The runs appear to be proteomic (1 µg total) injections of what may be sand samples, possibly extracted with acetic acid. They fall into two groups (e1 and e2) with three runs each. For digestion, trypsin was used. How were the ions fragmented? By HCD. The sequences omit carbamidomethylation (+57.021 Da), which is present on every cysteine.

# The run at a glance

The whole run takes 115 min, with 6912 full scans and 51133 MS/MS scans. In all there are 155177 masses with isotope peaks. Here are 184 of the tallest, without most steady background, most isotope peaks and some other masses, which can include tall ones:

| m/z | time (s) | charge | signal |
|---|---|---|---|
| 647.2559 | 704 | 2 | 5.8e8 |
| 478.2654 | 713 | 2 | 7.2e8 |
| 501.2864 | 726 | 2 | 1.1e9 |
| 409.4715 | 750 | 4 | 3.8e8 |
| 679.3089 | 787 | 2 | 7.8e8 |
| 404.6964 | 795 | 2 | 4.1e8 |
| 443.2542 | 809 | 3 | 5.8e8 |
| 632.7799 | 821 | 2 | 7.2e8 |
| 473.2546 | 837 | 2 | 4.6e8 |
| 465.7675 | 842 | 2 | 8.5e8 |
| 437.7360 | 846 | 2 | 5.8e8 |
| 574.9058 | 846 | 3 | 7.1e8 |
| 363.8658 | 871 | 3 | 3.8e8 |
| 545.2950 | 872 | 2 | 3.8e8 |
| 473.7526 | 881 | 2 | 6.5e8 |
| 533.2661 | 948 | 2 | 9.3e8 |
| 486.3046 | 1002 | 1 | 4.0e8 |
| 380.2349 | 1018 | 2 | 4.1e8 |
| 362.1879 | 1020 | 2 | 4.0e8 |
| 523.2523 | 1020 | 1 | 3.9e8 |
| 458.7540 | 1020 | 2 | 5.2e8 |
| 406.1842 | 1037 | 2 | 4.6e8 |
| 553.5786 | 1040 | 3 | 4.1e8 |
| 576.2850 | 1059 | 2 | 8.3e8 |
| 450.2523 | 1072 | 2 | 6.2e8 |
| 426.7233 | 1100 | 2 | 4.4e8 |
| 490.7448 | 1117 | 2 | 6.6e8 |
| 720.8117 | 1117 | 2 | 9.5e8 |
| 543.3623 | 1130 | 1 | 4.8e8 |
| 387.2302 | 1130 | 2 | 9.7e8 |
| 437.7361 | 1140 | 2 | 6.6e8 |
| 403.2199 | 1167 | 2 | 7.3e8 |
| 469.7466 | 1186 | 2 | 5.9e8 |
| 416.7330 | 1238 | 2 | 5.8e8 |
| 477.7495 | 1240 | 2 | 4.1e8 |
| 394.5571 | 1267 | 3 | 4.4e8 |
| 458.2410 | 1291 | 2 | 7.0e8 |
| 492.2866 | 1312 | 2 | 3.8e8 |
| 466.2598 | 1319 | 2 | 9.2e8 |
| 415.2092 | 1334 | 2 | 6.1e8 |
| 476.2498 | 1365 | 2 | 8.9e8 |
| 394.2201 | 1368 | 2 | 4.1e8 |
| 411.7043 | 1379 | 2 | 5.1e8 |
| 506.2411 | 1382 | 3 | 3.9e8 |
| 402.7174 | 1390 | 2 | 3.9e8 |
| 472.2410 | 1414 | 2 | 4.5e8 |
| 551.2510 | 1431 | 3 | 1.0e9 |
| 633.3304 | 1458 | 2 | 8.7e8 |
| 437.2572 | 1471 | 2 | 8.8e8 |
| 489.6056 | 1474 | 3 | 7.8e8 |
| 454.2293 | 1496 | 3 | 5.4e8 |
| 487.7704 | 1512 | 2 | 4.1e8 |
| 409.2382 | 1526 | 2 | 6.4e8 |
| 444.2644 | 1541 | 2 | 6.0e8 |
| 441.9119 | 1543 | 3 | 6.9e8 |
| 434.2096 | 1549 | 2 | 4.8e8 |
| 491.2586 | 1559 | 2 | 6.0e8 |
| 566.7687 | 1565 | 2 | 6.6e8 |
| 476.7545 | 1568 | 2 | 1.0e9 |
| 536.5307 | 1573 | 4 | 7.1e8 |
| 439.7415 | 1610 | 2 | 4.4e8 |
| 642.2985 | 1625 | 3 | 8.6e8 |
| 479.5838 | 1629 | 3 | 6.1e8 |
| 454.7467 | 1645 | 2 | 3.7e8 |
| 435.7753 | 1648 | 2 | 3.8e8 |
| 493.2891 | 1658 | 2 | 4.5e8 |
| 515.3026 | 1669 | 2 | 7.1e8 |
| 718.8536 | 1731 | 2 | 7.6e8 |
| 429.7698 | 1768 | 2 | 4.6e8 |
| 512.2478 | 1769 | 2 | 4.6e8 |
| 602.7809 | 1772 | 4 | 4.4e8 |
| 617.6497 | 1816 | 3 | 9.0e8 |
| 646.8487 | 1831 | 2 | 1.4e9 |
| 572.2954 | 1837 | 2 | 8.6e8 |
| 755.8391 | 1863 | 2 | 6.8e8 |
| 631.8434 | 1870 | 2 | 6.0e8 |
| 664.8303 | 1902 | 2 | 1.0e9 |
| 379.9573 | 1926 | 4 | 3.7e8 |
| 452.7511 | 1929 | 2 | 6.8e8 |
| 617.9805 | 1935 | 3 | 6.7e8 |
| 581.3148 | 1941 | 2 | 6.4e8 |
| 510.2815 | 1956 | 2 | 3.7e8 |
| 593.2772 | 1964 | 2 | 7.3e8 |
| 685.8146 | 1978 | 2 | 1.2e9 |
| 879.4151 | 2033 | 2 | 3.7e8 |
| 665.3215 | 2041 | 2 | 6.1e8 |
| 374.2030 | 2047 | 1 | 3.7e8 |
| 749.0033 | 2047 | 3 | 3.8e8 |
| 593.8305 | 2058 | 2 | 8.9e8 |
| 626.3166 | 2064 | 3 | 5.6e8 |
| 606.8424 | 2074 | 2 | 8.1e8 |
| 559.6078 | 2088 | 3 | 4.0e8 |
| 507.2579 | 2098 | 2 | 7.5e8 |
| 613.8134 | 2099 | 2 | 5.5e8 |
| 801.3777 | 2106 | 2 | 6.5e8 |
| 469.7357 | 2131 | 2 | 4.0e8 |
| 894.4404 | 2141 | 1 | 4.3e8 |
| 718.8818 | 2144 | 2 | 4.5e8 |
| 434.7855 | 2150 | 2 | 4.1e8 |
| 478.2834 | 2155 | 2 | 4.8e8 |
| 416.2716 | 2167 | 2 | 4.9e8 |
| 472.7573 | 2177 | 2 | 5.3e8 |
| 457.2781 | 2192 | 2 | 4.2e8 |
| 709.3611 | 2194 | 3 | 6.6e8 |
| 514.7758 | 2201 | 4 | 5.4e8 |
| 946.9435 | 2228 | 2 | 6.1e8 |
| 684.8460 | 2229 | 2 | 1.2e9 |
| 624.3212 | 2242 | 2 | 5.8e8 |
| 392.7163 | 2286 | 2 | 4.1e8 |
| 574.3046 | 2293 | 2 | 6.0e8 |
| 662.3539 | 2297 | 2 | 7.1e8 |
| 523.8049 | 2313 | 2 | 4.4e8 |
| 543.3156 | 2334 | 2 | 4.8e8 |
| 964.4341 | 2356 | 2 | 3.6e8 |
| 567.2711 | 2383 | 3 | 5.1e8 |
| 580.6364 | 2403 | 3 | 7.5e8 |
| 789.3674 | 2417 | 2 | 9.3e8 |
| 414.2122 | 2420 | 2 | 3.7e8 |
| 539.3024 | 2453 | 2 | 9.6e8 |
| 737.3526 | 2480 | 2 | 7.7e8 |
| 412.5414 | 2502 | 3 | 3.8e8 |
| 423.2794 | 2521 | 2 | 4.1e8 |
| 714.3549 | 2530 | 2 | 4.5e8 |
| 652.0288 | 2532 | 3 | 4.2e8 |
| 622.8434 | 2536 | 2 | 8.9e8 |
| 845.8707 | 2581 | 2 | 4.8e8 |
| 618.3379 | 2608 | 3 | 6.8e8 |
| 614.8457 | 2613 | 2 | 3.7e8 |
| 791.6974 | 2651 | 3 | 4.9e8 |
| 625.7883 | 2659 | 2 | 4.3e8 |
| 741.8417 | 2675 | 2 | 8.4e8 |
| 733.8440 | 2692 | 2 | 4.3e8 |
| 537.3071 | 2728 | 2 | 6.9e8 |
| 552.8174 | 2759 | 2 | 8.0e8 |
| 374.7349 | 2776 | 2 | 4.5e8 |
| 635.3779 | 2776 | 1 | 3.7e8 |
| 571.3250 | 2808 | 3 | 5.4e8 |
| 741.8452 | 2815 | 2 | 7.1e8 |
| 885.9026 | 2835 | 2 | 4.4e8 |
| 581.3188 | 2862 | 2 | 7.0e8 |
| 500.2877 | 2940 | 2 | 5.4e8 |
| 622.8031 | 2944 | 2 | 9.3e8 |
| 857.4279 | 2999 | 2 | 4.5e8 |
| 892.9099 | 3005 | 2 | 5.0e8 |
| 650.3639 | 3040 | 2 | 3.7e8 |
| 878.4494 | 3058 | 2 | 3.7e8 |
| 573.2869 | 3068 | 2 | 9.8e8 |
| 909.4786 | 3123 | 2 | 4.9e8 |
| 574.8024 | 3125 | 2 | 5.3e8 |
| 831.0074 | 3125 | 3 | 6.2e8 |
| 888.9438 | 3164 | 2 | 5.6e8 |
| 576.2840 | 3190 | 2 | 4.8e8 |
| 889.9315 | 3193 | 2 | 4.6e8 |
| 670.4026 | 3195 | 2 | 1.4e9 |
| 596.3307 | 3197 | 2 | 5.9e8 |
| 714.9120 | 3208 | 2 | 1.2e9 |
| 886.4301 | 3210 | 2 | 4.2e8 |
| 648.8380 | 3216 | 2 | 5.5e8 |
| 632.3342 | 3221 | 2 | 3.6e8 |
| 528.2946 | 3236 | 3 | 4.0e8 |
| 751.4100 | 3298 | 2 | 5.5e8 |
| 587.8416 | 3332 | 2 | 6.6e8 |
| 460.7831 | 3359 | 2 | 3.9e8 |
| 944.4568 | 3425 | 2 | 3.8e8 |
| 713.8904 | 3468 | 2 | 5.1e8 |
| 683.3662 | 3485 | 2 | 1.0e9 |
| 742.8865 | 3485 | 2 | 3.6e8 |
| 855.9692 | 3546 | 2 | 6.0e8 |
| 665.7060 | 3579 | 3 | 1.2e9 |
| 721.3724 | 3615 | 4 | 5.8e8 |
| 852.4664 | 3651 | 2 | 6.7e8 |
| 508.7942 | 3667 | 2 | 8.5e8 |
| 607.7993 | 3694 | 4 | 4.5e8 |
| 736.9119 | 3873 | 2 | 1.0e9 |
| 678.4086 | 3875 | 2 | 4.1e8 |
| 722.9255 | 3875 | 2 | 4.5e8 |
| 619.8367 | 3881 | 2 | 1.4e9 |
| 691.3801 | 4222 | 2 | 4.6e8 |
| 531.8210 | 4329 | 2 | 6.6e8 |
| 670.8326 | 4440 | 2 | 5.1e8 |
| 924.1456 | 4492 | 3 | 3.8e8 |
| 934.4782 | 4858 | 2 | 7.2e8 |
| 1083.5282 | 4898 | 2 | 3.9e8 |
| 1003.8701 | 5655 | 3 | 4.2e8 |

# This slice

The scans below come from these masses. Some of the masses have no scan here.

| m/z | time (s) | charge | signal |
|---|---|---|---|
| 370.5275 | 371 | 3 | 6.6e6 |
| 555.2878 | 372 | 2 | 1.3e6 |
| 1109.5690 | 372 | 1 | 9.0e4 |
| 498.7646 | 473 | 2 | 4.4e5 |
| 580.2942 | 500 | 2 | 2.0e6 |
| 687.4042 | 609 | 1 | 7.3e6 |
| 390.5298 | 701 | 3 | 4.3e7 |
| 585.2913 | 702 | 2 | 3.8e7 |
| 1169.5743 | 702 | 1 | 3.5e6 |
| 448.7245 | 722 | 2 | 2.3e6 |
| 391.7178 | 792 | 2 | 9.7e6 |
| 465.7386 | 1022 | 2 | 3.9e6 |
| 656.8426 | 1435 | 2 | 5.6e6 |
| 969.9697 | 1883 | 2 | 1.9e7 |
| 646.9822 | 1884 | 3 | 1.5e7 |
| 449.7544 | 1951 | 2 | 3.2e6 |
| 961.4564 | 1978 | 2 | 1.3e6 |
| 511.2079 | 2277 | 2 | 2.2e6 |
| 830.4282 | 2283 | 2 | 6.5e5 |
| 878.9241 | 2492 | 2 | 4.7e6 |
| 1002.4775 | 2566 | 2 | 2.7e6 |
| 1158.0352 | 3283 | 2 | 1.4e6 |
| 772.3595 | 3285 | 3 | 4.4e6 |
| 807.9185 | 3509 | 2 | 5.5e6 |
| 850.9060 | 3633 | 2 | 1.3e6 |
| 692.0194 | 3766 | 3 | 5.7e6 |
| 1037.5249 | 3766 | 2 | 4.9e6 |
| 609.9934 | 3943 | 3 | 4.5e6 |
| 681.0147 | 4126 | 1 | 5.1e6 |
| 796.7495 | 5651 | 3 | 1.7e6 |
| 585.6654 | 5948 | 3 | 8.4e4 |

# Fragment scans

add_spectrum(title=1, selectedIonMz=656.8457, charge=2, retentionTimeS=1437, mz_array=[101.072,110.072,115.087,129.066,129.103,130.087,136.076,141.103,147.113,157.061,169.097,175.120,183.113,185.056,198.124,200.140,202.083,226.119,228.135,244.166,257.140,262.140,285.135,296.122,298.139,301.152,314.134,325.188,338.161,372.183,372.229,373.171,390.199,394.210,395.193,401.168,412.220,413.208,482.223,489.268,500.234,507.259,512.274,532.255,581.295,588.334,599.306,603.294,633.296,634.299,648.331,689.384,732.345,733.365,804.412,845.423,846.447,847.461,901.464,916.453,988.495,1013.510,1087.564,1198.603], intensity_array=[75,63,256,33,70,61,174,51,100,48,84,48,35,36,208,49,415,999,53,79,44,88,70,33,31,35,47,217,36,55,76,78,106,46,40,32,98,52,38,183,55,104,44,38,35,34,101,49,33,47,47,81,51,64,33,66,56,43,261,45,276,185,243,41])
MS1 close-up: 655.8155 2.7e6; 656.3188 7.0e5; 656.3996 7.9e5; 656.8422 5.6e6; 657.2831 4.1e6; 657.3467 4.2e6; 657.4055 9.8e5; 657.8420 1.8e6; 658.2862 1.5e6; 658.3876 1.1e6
Shortlist:
#1 PQVSPDTVVQDK	0.99
Peak assignments: 147.113 y1, 262.140 y2, 390.199 y3, 489.268 y4, 588.334 y5, 689.384 y6, 804.412 y7, 901.464 y8, 988.495 y9, 1087.564 y10, 226.119 b2, 325.188 b3, 412.220 b4, 129.103 y1-H2O, 130.087 y1-NH3, 373.171 y3-NH3, 1198.603 y11-NH3, 599.306 y11-H2O^2, 394.210 b4-H2O, 395.193 b4-NH3, 198.124 a2, 648.331 precursor-NH3^2, 200.140 internal QV-CO, 228.135 internal QV, 296.122 internal PDT-H2O, 314.134 internal PDT, 401.168 internal SPDT, 512.274 internal PDTVV, 101.072 Imm-Q

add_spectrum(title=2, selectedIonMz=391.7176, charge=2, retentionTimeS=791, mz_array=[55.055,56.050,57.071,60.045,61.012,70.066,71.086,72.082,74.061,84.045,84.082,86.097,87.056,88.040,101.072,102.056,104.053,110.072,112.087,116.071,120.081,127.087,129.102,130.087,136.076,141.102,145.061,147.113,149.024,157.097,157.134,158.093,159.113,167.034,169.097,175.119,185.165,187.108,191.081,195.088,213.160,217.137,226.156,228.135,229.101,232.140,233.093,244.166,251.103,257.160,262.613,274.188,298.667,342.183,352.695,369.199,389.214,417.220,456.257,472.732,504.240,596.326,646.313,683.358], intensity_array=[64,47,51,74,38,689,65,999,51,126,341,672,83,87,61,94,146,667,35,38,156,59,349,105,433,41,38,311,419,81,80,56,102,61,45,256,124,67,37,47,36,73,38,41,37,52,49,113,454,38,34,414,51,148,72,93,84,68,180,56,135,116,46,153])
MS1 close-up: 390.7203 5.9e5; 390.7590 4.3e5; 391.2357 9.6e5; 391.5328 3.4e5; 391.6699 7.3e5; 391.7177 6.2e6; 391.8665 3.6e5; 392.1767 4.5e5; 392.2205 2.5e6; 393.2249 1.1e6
Shortlist:
#1 VSGGIHGR	0.60
Peak assignments: 175.119 y1, 232.140 y2, 369.199 y3, 596.326 y6, 298.667 y6^2, 683.358 y7, 342.183 y7^2, 187.108 b2, 158.093 y1-NH3, 169.097 b2-H2O, 159.113 a2, 228.135 internal GGI, 60.045 Imm-S, 72.082 Imm-V, 86.097 Imm-L/I, 110.072 Imm-H, 112.087 Imm-R-NH3

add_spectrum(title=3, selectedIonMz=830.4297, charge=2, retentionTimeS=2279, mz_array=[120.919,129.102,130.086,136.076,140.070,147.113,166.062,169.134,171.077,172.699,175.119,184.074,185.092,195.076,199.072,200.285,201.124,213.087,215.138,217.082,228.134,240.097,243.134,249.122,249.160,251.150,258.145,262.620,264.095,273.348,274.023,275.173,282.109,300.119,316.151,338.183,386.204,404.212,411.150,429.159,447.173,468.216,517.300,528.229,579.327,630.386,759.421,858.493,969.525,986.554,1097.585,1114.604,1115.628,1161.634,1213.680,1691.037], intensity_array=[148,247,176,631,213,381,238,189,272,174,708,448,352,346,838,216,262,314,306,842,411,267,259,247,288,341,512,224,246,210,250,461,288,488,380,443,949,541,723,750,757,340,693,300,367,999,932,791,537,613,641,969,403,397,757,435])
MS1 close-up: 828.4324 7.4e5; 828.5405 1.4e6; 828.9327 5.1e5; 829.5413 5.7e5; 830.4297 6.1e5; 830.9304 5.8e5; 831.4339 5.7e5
Shortlist:
#1 ETSEVQQVEIIEQK	0.99
Peak assignments: 147.113 y1, 275.173 y2, 404.212 y3, 517.300 y4, 630.386 y5, 759.421 y6, 858.493 y7, 986.554 y8, 1114.604 y9, 1213.680 y10, 447.173 b4, 129.102 y1-H2O, 130.086 y1-NH3, 258.145 y2-NH3, 386.204 y3-H2O, 969.525 y8-NH3, 1097.585 y9-NH3, 213.087 b2-H2O, 300.119 b3-H2O, 429.159 b4-H2O, 528.229 b5-H2O, 199.072 internal SE-H2O, 215.138 internal EI-CO, 217.082 internal SE, 228.134 internal VQ, 243.134 internal EI, 316.151 internal SEV

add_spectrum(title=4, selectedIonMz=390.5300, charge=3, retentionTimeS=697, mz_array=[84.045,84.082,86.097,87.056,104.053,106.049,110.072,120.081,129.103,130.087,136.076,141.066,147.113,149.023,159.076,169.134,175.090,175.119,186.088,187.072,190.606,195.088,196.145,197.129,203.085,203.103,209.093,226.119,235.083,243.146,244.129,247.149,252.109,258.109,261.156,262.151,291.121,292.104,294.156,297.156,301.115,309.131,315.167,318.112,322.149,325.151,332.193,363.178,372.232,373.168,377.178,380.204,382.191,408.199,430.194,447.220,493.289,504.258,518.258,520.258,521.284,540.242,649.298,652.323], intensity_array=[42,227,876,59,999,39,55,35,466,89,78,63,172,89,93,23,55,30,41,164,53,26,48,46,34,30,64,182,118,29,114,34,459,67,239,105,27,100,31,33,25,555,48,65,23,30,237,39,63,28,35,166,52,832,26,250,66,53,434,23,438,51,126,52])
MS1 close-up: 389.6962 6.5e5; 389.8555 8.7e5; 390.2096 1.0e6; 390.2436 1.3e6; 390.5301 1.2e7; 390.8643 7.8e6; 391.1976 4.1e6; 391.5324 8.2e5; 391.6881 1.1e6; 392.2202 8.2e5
Shortlist:
#1 NHGVIMADANK	0.99
Peak assignments: 147.113 y1, 261.156 y2, 332.193 y3, 447.220 y4, 518.258 y5, 649.298 y6, 325.151 y6^2, 252.109 b2, 309.131 b3, 408.199 b4, 521.284 b5, 652.323 b6, 129.103 y1-H2O, 130.087 y1-NH3, 243.146 y2-H2O, 244.129 y2-NH3, 315.167 y3-NH3, 430.194 y4-NH3, 235.083 b2-NH3, 291.121 b3-H2O, 292.104 b3-NH3, 504.258 b5-NH3, 87.056 a1, 380.204 a4, 493.289 a5, 159.076 internal AD-CO, 175.090 internal MA-CO, 186.088 internal AN, 187.072 internal AD, 195.088 internal HG, 203.085 internal MA, 258.109 internal ADA, 294.156 internal HGV, 301.115 internal DAN, 318.112 internal MAD, 84.082 Imm-K-NH3, 86.097 Imm-L/I, 104.053 Imm-M, 110.072 Imm-H

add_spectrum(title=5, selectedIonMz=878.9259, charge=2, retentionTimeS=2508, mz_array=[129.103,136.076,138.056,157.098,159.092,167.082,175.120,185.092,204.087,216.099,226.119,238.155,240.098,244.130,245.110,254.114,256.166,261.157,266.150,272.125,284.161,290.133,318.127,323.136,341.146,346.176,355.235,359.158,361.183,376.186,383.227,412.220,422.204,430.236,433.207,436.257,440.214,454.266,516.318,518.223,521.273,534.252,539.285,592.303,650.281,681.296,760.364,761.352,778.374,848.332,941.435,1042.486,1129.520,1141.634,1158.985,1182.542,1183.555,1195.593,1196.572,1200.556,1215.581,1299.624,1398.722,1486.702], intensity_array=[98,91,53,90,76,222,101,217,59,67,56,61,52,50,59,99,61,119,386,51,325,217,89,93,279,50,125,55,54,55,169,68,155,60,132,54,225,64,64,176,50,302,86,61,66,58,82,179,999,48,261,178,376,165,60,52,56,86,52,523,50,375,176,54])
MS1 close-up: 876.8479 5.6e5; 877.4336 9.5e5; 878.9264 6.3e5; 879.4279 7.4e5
Shortlist:
#1 SSPSVVASTYPFTGDNK	0.95
Peak assignments: 261.157 y2, 376.186 y3, 433.207 y4, 534.252 y5, 778.374 y7, 941.435 y8, 1042.486 y9, 1129.520 y10, 1200.556 y11, 1299.624 y12, 272.125 b3, 359.158 b4, 129.103 y1-H2O, 760.364 y7-H2O, 761.352 y7-NH3, 1182.542 y11-H2O, 254.114 b3-H2O, 341.146 b4-H2O, 440.214 b5-H2O, 539.285 b6-H2O, 244.130 a3, 157.098 internal SP-CO, 167.082 internal SP-H2O, 185.092 internal SP, 266.150 internal PSV-H2O, 284.161 internal PSV, 346.176 internal PFT, 383.227 internal PSVV, 454.266 internal PSVVA, 518.223 internal PFTGD, 136.076 Imm-Y, 1183.555 y11-H2O 13C

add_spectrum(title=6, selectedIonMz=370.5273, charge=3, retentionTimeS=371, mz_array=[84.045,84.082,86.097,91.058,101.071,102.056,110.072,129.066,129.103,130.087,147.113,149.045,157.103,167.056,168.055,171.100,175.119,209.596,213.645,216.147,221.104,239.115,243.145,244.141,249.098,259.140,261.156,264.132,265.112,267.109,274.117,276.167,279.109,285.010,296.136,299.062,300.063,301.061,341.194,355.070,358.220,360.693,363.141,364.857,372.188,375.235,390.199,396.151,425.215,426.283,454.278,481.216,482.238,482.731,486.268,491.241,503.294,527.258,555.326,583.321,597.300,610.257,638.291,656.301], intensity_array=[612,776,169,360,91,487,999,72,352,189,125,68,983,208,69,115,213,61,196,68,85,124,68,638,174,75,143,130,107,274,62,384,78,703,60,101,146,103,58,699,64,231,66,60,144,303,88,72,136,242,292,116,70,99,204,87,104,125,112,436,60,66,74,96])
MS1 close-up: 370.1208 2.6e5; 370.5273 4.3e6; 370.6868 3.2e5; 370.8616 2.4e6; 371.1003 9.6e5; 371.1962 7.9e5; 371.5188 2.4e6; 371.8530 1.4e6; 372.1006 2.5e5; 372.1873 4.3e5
Shortlist:
#1 RSPIEHENK	0.90
Peak assignments: 147.113 y1, 261.156 y2, 390.199 y3, 527.258 y4, 264.132 y4^2, 656.301 y5, 244.141 b2, 341.194 b3, 171.100 b3^2, 454.278 b4, 583.321 b5, 360.693 b6^2, 425.215 b7^2, 482.238 b8^2, 129.103 y1-H2O, 130.087 y1-NH3, 243.145 y2-H2O, 372.188 y3-H2O, 638.291 y5-H2O, 216.147 a2, 426.283 a4, 555.326 a5, 364.857 precursor-NH3^3, 396.151 internal EHE, 84.045 Imm-E-H2O, 84.082 Imm-K-NH3, 86.097 Imm-L/I, 102.056 Imm-E, 110.072 Imm-H

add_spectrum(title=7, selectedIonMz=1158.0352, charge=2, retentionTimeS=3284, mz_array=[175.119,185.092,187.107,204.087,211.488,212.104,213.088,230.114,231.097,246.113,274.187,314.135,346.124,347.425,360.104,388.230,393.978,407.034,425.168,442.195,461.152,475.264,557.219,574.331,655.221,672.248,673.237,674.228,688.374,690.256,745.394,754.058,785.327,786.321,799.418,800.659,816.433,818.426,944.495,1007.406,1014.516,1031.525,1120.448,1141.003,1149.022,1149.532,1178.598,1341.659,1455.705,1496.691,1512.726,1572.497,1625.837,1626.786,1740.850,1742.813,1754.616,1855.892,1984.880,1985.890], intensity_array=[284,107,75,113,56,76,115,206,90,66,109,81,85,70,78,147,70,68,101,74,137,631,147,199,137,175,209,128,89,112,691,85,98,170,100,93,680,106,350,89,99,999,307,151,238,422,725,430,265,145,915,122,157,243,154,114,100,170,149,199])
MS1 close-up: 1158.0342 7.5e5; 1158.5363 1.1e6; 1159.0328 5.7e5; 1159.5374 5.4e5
Shortlist:
#1 QTTEDDLGNYFSQAGNVSNVR	0.99
Peak assignments: 175.119 y1, 274.187 y2, 388.230 y3, 475.264 y4, 574.331 y5, 688.374 y6, 745.394 y7, 816.433 y8, 944.495 y9, 1031.525 y10, 1178.598 y11, 1341.659 y12, 1455.705 y13, 1512.726 y14, 1740.850 y16, 1855.892 y17, 1984.880 y18, 230.114 b2, 690.256 b6, 799.418 y8-NH3, 1014.516 y10-NH3, 212.104 b2-H2O, 213.088 b2-NH3, 314.135 b3-NH3, 442.195 b4-H2O, 557.219 b5-H2O, 672.248 b6-H2O, 673.237 b6-NH3, 785.327 b7-H2O, 786.321 b7-NH3, 1120.448 b10-NH3, 1149.022 precursor-H2O^2, 1149.532 precursor-NH3^2, 187.107 internal VS, 231.097 internal TE, 346.124 internal TED, 360.104 internal EDD, 461.152 internal TEDD, 1985.890 y18 13C

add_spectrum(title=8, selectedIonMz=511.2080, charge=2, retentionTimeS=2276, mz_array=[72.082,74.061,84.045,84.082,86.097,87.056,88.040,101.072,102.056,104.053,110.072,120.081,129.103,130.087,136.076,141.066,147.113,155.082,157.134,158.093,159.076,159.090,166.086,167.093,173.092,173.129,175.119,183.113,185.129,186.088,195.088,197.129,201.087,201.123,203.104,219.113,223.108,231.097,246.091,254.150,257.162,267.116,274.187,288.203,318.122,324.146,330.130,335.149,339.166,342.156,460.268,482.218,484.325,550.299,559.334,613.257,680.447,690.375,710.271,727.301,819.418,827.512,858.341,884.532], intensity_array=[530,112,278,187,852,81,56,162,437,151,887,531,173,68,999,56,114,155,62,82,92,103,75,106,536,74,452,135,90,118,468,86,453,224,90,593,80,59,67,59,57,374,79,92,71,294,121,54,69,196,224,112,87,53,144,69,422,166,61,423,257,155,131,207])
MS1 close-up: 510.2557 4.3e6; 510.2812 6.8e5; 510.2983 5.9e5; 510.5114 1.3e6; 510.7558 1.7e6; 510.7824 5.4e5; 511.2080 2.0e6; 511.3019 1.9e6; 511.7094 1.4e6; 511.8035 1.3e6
Shortlist:
#1 YMNMFCR	0.99
Peak assignments: 175.119 y1, 335.149 y2, 482.218 y3, 613.257 y4, 727.301 y5, 858.341 y6, 158.093 y1-NH3, 318.122 y2-NH3, 710.271 y5-NH3, 267.116 a2, 87.056 Imm-N, 104.053 Imm-M, 120.081 Imm-F, 136.076 Imm-Y
Apparently also in the isolation window: HGFPVPVLR/2 at m/z 511.30, with 195.088 b2, 288.203 y2, 342.156 b3, 484.325 y4, 680.447 y6, 827.512 y7, 884.532 y8

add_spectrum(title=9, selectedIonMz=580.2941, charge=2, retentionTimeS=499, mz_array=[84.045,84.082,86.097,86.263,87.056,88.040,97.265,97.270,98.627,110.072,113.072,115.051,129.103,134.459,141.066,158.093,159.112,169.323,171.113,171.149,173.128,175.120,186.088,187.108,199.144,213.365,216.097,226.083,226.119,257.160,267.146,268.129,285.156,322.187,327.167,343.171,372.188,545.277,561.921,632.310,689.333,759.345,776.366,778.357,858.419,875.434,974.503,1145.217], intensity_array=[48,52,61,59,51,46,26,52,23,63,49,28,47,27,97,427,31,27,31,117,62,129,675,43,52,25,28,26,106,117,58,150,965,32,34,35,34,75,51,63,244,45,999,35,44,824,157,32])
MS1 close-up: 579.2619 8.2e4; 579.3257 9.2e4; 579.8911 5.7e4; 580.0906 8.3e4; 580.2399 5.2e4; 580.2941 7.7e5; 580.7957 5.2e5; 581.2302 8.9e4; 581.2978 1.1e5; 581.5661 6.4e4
Shortlist:
#1 NAVVSGSGQNAR	0.99
Peak assignments: 175.120 y1, 545.277 y5, 632.310 y6, 689.333 y7, 776.366 y8, 875.434 y9, 974.503 y10, 186.088 b2, 285.156 b3, 343.171 y3-NH3, 759.345 y8-NH3, 267.146 b3-H2O, 268.129 b3-NH3, 87.056 a1, 158.093 a2, 257.160 a3, 159.112 internal VS-CO, 171.113 internal AV, 171.149 internal VV-CO, 187.108 internal VS, 199.144 internal VV, 84.045 Imm-Q-NH3

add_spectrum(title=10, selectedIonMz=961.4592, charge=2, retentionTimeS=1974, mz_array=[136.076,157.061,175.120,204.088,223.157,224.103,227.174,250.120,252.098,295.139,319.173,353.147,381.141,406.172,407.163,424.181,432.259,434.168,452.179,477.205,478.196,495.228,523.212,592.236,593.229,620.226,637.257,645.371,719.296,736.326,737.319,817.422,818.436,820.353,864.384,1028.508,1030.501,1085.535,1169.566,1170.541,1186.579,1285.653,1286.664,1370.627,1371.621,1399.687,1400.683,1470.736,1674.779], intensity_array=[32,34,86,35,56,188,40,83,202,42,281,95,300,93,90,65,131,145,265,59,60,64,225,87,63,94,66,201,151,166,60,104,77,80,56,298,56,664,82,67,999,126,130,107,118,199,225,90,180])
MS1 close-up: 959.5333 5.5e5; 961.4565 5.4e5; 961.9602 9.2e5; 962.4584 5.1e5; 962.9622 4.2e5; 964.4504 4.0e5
Shortlist:
#1 N[Ammonia-loss]GPEAANVTGPNGDNVIGSR	0.70
Peak assignments: 175.120 y1, 319.173 y3, 432.259 y4, 645.371 y6, 817.422 y8, 1028.508 y10, 1085.535 y11, 1186.579 y12, 1285.653 y13, 1399.687 y14, 1470.736 y15, 252.098 b3, 381.141 b4, 452.179 b5, 523.212 b6, 637.257 b7, 736.326 b8, 1169.566 y12-NH3, 434.168 b5-H2O, 620.226 b7-NH3, 719.296 b8-NH3, 820.353 b9-NH3, 224.103 a3, 353.147 a4, 424.181 a5, 1286.664 y13 13C, 1400.683 y14 13C

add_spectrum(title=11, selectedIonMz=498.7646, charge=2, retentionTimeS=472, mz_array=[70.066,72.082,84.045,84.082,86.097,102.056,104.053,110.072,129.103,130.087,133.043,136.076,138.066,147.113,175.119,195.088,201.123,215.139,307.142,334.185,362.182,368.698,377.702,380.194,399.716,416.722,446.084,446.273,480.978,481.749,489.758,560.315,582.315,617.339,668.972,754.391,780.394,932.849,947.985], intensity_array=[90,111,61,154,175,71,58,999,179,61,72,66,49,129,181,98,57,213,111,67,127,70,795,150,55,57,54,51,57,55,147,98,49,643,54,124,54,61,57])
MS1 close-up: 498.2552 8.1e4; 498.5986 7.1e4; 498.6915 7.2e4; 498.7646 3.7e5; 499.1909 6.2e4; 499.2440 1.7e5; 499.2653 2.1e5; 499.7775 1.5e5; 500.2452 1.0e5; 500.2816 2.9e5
Shortlist:
#1 ELHGNATVR	0.98
Peak assignments: 175.119 y1, 446.273 y4, 560.315 y5, 617.339 y6, 754.391 y7, 377.702 y7^2, 380.194 b3, 368.698 y7-H2O^2, 362.182 b3-H2O, 102.056 a1, 215.139 a2, 489.758 precursor-H2O^2, 195.088 internal HG, 201.123 internal TV, 72.082 Imm-V, 84.045 Imm-E-H2O, 86.097 Imm-L/I, 110.072 Imm-H

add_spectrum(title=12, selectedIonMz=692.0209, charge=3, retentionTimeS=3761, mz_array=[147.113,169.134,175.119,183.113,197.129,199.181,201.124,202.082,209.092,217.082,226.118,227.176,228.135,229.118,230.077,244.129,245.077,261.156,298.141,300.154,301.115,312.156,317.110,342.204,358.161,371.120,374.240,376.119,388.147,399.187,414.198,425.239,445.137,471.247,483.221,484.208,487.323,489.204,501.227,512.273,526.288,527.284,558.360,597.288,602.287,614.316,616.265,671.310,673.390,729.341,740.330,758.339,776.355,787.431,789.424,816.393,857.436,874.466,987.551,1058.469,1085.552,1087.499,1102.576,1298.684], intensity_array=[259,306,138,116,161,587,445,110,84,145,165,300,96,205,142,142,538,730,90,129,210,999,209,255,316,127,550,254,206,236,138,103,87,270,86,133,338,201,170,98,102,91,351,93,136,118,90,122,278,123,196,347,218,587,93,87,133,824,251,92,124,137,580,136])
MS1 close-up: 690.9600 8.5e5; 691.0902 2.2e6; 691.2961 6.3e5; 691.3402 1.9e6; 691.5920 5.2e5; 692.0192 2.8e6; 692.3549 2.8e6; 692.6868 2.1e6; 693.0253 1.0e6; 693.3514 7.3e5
Shortlist:
#1 ILDEMSSPVDLSNDALLNK	0.99
Peak assignments: 147.113 y1, 261.156 y2, 374.240 y3, 487.323 y4, 558.360 y5, 673.390 y6, 787.431 y7, 874.466 y8, 987.551 y9, 1102.576 y10, 227.176 b2, 342.204 b3, 471.247 b4, 602.287 b5, 776.355 b7, 1087.499 b10, 244.129 y2-NH3, 857.436 y8-NH3, 1085.552 y10-NH3, 671.310 b6-H2O, 758.339 b7-H2O, 199.181 a2, 169.134 internal PV-CO, 183.113 internal LS-H2O, 197.129 internal PV, 201.124 internal LS, 202.082 internal SN, 217.082 internal DE-CO, 228.135 internal LN, 229.118 internal LD, 230.077 internal ND, 245.077 internal DE, 300.154 internal DAL, 301.115 internal NDA, 312.156 internal PVD, 317.110 internal SND, 358.161 internal LDE, 376.119 internal DEM, 388.147 internal SNDA, 399.187 internal SPVD, 414.198 internal NDAL, 425.239 internal PVDL, 489.204 internal LDEM, 512.273 internal PVDLS

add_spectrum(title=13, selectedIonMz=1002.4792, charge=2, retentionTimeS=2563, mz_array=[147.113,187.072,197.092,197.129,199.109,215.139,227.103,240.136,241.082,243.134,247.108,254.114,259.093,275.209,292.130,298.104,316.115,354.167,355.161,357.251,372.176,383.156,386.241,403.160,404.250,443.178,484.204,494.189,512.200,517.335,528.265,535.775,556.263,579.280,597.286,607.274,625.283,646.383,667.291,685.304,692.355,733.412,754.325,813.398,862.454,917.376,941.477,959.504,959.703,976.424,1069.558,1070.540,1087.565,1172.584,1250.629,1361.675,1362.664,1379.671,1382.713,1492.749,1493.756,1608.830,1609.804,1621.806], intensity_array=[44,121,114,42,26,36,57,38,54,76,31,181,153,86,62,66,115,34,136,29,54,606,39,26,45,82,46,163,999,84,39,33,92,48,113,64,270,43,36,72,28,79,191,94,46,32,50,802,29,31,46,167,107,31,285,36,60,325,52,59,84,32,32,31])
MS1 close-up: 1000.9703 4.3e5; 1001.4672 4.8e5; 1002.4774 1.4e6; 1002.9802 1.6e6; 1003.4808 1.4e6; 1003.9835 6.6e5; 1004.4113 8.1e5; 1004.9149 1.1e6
Shortlist:
#1 VN[Ammonia-loss]GEEIEYQPESEIEKK	0.75
Peak assignments: 147.113 y1, 275.209 y2, 404.250 y3, 517.335 y4, 646.383 y5, 733.412 y6, 862.454 y7, 959.504 y8, 1087.565 y9, 1250.629 y10, 1379.671 y11, 1492.749 y12, 1621.806 y13, 197.092 b2, 254.114 b3, 383.156 b4, 512.200 b5, 625.283 b6, 754.325 b7, 386.241 y3-H2O, 1069.558 y9-H2O, 1070.540 y9-NH3, 535.775 y9-NH3^2, 494.189 b5-H2O, 607.274 b6-H2O, 355.161 a4, 484.204 a5, 597.286 a6, 187.072 internal GE, 199.109 internal PE-CO, 215.139 internal EI-CO, 227.103 internal PE, 241.082 internal EE-H2O, 243.134 internal EI, 259.093 internal EE, 292.130 internal YQ, 298.104 internal GEE-H2O, 316.115 internal GEE, 354.167 internal EEI-H2O, 372.176 internal EEI, 443.178 internal PESE, 556.263 internal PESEI, 685.304 internal PESEIE, 1493.756 y12 13C

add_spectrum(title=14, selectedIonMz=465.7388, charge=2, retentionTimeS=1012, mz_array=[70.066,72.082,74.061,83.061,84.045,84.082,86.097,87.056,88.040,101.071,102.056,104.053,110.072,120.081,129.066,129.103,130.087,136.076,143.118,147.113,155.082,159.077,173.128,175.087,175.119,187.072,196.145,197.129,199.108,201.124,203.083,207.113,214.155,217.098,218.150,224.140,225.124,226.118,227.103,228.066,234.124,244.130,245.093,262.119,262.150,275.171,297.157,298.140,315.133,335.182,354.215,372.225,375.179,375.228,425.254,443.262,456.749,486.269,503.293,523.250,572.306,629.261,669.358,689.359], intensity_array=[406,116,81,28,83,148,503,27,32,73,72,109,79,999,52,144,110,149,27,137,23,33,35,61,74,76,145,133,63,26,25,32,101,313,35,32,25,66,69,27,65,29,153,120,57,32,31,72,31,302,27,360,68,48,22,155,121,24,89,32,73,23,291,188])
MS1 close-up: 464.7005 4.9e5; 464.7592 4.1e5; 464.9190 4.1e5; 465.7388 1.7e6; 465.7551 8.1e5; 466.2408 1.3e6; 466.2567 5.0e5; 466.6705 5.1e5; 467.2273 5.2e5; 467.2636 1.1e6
Shortlist:
#1 FNPEAPGAK	0.99
Peak assignments: 147.113 y1, 218.150 y2, 275.171 y3, 372.225 y4, 443.262 y5, 572.306 y6, 669.358 y7, 335.182 y7^2, 262.119 b2, 129.103 y1-H2O, 130.087 y1-NH3, 201.124 y2-NH3, 354.215 y4-H2O, 245.093 b2-NH3, 234.124 a2, 101.071 internal GA-CO, 129.066 internal GA, 155.082 internal PG, 199.108 internal PE-CO, 226.118 internal APG, 227.103 internal PE, 297.157 internal APGA, 298.140 internal PEA, 523.250 internal PEAPGA, 70.066 Imm-P, 84.045 Imm-E-H2O, 84.082 Imm-K-NH3, 87.056 Imm-N, 102.056 Imm-E, 120.081 Imm-F

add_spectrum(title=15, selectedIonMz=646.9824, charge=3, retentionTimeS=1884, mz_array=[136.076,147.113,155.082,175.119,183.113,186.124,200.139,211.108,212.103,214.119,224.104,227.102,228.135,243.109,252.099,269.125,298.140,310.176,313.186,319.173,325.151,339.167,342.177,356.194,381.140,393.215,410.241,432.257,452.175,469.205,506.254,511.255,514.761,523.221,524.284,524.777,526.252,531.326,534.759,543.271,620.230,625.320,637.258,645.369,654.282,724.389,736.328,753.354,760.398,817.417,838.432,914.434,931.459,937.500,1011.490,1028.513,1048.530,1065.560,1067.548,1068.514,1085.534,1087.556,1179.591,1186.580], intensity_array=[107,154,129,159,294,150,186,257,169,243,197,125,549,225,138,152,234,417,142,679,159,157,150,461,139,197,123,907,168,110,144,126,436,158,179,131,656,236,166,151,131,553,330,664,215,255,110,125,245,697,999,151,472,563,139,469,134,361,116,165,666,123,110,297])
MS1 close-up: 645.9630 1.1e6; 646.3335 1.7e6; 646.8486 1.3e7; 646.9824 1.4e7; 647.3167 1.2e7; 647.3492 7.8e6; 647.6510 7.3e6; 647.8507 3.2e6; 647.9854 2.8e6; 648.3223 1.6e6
Shortlist:
#1 NGPEAANVTGPNGDNVIGSR	0.98
Peak assignments: 175.119 y1, 319.173 y3, 432.257 y4, 531.326 y5, 645.369 y6, 760.398 y7, 817.417 y8, 931.459 y9, 1028.513 y10, 514.761 y10^2, 1085.534 y11, 543.271 y11^2, 1186.580 y12, 269.125 b3, 469.205 b5, 654.282 b7, 753.354 b8, 914.434 y9-NH3, 1011.490 y10-NH3, 1068.514 y11-NH3, 534.759 y11-NH3^2, 252.099 b3-NH3, 381.140 b4-NH3, 452.175 b5-NH3, 523.221 b6-NH3, 637.258 b7-NH3, 736.328 b8-NH3, 155.082 internal GP, 186.124 internal NV-CO, 212.103 internal PN, 214.119 internal NV, 227.102 internal PE, 298.140 internal PEA
Apparently also in the isolation window: LNQVNVVSEYK/2 at m/z 646.85, with 147.113 y1, 228.135 b2, 310.176 y2, 356.194 b3, 526.252 y4, 625.320 y5, 724.389 y6, 838.432 y7, 937.500 y8, 1065.560 y9

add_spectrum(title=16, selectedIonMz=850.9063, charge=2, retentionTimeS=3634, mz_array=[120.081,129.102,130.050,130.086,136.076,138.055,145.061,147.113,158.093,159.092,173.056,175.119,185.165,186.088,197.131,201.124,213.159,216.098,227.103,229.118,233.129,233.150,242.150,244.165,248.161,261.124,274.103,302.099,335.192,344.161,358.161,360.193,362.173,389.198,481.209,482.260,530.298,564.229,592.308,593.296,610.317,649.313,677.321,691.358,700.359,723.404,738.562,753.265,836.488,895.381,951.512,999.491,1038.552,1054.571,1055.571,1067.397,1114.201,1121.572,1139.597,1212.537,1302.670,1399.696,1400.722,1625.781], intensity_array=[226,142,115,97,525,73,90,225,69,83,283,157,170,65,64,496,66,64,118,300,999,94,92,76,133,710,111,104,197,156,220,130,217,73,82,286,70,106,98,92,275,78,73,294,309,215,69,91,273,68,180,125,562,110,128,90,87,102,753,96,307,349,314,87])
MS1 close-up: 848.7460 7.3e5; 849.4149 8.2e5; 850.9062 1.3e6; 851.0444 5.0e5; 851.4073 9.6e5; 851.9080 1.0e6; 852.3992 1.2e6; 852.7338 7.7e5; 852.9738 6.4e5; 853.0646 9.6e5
Shortlist:
#1 DGEPYTSDLLQFSTK	0.99
Peak assignments: 147.113 y1, 248.161 y2, 335.192 y3, 482.260 y4, 610.317 y5, 723.404 y6, 836.488 y7, 951.512 y8, 1038.552 y9, 1139.597 y10, 1302.670 y11, 1399.696 y12, 700.359 y12^2, 173.056 b2, 302.099 b3, 129.102 y1-H2O, 130.086 y1-NH3, 592.308 y5-H2O, 593.296 y5-NH3, 1121.572 y10-H2O, 691.358 y12-H2O^2, 145.061 a2, 274.103 a3, 201.124 internal DL-CO, 227.103 internal EP, 229.118 internal DL, 233.129 internal PY-CO, 242.150 internal LQ, 261.124 internal PY, 344.161 internal PYT-H2O, 362.173 internal PYT, 564.229 internal PYTSD, 120.081 Imm-F, 136.076 Imm-Y

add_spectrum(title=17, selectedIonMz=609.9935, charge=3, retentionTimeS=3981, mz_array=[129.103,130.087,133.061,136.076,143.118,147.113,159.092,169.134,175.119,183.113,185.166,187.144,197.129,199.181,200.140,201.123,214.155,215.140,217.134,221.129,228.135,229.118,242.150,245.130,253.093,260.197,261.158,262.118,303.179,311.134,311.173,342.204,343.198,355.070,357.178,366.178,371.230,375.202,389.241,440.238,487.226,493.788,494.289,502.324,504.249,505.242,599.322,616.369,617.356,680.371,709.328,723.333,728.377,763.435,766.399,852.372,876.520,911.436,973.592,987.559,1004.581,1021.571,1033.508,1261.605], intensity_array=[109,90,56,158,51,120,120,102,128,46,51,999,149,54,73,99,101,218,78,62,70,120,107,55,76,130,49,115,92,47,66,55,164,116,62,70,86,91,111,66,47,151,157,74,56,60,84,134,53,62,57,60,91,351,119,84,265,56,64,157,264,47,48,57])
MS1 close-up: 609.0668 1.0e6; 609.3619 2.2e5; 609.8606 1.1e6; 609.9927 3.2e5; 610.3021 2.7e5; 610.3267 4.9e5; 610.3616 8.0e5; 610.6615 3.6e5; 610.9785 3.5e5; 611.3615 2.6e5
Shortlist:
#1 IDLLISYVQEVDHQR	0.90
Peak assignments: 175.119 y1, 303.179 y2, 440.238 y3, 911.436 y7, 229.118 b2, 342.204 b3, 201.123 a2, 136.076 Imm-Y

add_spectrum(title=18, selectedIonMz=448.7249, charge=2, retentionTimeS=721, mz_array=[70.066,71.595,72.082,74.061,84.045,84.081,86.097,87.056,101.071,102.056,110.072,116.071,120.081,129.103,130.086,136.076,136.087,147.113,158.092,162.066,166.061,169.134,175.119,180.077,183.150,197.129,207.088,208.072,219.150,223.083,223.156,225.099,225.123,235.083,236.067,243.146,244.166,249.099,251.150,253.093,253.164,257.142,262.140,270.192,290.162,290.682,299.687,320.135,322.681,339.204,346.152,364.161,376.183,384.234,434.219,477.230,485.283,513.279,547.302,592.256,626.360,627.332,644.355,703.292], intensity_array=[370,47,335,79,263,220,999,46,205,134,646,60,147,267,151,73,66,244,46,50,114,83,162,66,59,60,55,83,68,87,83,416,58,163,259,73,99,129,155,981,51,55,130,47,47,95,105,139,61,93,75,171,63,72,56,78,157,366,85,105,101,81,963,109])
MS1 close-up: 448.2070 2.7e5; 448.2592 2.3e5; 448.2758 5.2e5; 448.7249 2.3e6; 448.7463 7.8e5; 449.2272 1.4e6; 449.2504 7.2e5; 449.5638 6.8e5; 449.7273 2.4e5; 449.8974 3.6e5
Shortlist:
#1 DHPLQMR	0.95
Peak assignments: 175.119 y1, 434.219 y3, 547.302 y4, 644.355 y5, 322.681 y5^2, 253.093 b2, 158.092 y1-NH3, 627.332 y5-NH3, 235.083 b2-H2O, 225.099 a2, 339.204 internal PLQ, 70.066 Imm-P, 84.045 Imm-Q-NH3, 86.097 Imm-L/I, 101.071 Imm-Q, 110.072 Imm-H

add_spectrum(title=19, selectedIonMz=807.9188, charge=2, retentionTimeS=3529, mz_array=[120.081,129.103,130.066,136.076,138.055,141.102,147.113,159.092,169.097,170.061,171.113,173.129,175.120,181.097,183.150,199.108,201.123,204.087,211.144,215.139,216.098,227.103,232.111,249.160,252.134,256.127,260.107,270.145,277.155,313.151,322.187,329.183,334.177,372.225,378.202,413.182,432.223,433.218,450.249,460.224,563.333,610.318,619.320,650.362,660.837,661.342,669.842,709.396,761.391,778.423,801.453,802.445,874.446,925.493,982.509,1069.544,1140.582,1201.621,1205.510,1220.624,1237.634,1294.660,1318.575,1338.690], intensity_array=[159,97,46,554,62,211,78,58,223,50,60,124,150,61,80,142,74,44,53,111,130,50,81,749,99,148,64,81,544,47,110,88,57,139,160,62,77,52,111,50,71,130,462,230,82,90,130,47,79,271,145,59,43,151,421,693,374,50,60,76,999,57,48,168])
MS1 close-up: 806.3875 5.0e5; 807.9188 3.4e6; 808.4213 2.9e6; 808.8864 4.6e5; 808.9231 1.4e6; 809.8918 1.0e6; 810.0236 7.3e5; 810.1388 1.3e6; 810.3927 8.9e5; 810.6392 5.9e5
Shortlist:
#1 YLTPASGFQSLQFR	0.99
Peak assignments: 175.120 y1, 322.187 y2, 450.249 y3, 563.333 y4, 650.362 y5, 778.423 y6, 925.493 y7, 982.509 y8, 1069.544 y9, 1140.582 y10, 1237.634 y11, 619.320 y11^2, 1338.690 y12, 669.842 y12^2, 277.155 b2, 378.202 b3, 433.218 y3-NH3, 761.391 y6-NH3, 610.318 y11-H2O^2, 660.837 y12-H2O^2, 249.160 a2, 141.102 internal PA-CO, 169.097 internal PA, 171.113 internal TP-CO, 173.129 internal SL-CO, 181.097 internal TP-H2O, 199.108 internal TP, 201.123 internal SL, 215.139 internal LT, 216.098 internal QS, 252.134 internal TPA-H2O, 256.127 internal PAS, 270.145 internal TPA, 313.151 internal PASG, 329.183 internal QSL, 120.081 Imm-F, 136.076 Imm-Y, 661.342 y12-H2O^2 13C

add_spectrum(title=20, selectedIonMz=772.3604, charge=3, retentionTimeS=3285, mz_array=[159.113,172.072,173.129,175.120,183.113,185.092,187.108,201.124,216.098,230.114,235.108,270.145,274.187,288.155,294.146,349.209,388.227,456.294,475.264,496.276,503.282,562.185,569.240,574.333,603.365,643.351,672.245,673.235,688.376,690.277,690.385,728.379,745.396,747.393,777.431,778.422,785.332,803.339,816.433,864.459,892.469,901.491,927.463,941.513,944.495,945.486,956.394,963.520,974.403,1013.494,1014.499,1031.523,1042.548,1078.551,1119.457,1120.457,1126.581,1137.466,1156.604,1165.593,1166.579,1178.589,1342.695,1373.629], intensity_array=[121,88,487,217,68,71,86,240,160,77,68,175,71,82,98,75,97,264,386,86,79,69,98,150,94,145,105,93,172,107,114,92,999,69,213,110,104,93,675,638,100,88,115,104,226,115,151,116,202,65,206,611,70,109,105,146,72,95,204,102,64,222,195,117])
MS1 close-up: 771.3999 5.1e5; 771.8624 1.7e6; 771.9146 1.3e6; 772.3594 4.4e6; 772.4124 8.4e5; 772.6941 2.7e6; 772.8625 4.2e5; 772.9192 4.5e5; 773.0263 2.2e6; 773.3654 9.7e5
Same neutral mass as scan 7, in a different charge state and at about the same time. Shared peaks include scan 7's y4, y5, y6, y7, y8, y9, y10 and y11.
Shortlist:
#1 QTTEDDLGNYFSQAGNVSNVR	0.99
Peak assignments: 175.120 y1, 274.187 y2, 388.227 y3, 475.264 y4, 574.333 y5, 688.376 y6, 745.396 y7, 816.433 y8, 944.495 y9, 1031.523 y10, 1178.589 y11, 230.114 b2, 803.339 b7, 974.403 b9, 1137.466 b10, 728.379 y7-NH3, 927.463 y9-NH3, 1014.499 y10-NH3, 672.245 b6-H2O, 673.235 b6-NH3, 785.332 b7-H2O, 956.394 b9-H2O, 1119.457 b10-H2O, 1120.457 b10-NH3, 159.113 internal VS-CO, 172.072 internal GN, 187.108 internal VS, 216.098 internal SQ, 235.108 internal FS

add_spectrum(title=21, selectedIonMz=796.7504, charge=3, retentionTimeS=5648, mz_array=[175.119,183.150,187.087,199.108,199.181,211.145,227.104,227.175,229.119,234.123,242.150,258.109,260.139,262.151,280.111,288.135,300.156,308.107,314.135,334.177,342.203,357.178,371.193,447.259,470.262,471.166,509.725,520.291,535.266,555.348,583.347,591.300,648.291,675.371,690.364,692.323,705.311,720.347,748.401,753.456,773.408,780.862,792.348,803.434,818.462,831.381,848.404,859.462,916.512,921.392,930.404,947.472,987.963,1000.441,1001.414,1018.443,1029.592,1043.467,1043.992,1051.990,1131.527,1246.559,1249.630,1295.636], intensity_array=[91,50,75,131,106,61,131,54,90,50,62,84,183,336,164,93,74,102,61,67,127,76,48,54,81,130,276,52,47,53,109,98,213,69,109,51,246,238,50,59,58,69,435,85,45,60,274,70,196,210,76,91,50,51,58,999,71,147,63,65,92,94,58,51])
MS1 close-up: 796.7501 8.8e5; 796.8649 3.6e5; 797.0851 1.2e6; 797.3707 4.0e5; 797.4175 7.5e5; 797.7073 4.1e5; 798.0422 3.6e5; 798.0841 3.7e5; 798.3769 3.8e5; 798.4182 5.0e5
Shortlist:
#1 LIGEAVLGYILDLPESGPSSDSR	0.99
Peak assignments: 175.119 y1, 262.151 y2, 648.291 y6, 705.311 y7, 792.348 y8, 921.392 y9, 1018.443 y10, 509.725 y10^2, 1131.527 y11, 1246.559 y12, 227.175 b2, 583.347 b6, 753.456 b8, 916.512 b9, 1029.592 b10, 1000.441 y10-H2O, 1001.414 y10-NH3, 199.181 a2, 555.348 a6, 183.150 internal LP-CO, 199.108 internal PE-CO, 211.145 internal LP, 227.104 internal PE, 229.119 internal LD, 258.109 internal GEA, 300.156 internal IGE, 314.135 internal PES, 334.177 internal LGY, 342.203 internal ILD, 357.178 internal GEAV, 371.193 internal IGEA, 447.259 internal LGYI

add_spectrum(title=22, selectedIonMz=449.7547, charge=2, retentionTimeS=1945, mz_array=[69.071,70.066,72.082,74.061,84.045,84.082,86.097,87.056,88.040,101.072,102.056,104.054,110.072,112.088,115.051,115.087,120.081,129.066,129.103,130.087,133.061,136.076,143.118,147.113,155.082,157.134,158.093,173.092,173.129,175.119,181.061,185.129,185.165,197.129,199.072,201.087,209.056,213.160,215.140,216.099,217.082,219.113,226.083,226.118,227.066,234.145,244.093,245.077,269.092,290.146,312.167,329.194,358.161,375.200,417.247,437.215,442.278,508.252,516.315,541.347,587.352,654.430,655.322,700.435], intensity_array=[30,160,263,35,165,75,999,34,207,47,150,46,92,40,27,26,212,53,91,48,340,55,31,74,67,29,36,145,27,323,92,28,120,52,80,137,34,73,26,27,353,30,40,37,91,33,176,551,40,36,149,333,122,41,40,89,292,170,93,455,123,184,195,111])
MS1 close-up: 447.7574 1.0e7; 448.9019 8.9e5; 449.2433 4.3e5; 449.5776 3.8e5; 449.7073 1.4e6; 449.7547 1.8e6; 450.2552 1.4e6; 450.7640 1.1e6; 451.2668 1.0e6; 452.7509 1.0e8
Shortlist:
#1 DEIVIPGR	0.99
Peak assignments: 175.119 y1, 329.194 y3, 442.278 y4, 541.347 y5, 654.430 y6, 245.077 b2, 358.161 b3, 158.093 y1-NH3, 312.167 y3-NH3, 227.066 b2-H2O, 88.040 a1, 217.082 a2, 155.082 internal PG, 185.165 internal IV-CO, 213.160 internal IV, 70.066 Imm-P, 72.082 Imm-V, 84.045 Imm-E-H2O, 86.097 Imm-L/I, 102.056 Imm-E, 112.088 Imm-R-NH3

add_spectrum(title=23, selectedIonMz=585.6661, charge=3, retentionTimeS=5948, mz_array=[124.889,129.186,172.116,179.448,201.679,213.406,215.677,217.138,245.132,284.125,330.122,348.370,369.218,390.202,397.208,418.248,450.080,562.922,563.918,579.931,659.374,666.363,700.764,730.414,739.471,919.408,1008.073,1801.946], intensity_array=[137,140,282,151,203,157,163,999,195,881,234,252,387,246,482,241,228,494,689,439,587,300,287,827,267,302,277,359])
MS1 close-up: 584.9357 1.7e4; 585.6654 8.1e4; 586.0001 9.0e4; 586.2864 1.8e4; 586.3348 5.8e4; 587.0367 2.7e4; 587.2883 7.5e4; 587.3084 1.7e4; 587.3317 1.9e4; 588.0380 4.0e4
Shortlist:
#1 MIPADIIASIAGLVNEK	0.90
Peak assignments: 390.202 y3, 659.374 y6, 730.414 y7, 245.132 b2, 217.138 a2, 284.125 internal PAD, 397.208 internal IPAD

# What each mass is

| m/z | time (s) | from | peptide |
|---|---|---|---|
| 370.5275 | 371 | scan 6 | RSPIEHENK |
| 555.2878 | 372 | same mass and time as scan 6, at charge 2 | RSPIEHENK |
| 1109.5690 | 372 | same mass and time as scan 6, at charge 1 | RSPIEHENK |
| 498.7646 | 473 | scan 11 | ELHGNATVR |
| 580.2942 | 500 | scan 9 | NAVVSGSGQNAR |
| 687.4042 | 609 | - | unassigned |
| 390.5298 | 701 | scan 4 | NHGVIMADANK |
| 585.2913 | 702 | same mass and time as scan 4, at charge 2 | NHGVIMADANK |
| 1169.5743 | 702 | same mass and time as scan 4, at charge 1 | NHGVIMADANK |
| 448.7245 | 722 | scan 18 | DHPLQMR |
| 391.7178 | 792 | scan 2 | VSGGIHGR (uncertain) |
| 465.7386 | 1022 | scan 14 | FNPEAPGAK |
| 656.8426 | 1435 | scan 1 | PQVSPDTVVQDK |
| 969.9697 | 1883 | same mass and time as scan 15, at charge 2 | NGPEAANVTGPNGDNVIGSR |
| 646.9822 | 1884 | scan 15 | NGPEAANVTGPNGDNVIGSR |
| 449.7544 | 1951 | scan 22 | DEIVIPGR |
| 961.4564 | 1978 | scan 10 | N[Ammonia-loss]GPEAANVTGPNGDNVIGSR (uncertain) |
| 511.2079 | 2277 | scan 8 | YMNMFCR |
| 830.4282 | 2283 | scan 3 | ETSEVQQVEIIEQK |
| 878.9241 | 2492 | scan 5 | SSPSVVASTYPFTGDNK |
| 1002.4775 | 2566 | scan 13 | VN[Ammonia-loss]GEEIEYQPESEIEKK (uncertain) |
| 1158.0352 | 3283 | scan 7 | QTTEDDLGNYFSQAGNVSNVR |
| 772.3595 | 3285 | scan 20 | QTTEDDLGNYFSQAGNVSNVR |
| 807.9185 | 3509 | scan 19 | YLTPASGFQSLQFR |
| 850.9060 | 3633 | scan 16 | DGEPYTSDLLQFSTK |
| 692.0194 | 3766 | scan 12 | ILDEMSSPVDLSNDALLNK |
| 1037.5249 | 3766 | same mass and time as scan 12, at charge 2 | ILDEMSSPVDLSNDALLNK |
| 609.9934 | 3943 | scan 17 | IDLLISYVQEVDHQR |
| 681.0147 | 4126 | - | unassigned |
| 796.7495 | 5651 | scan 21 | LIGEAVLGYILDLPESGPSSDSR |
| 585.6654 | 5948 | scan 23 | MIPADIIASIAGLVNEK |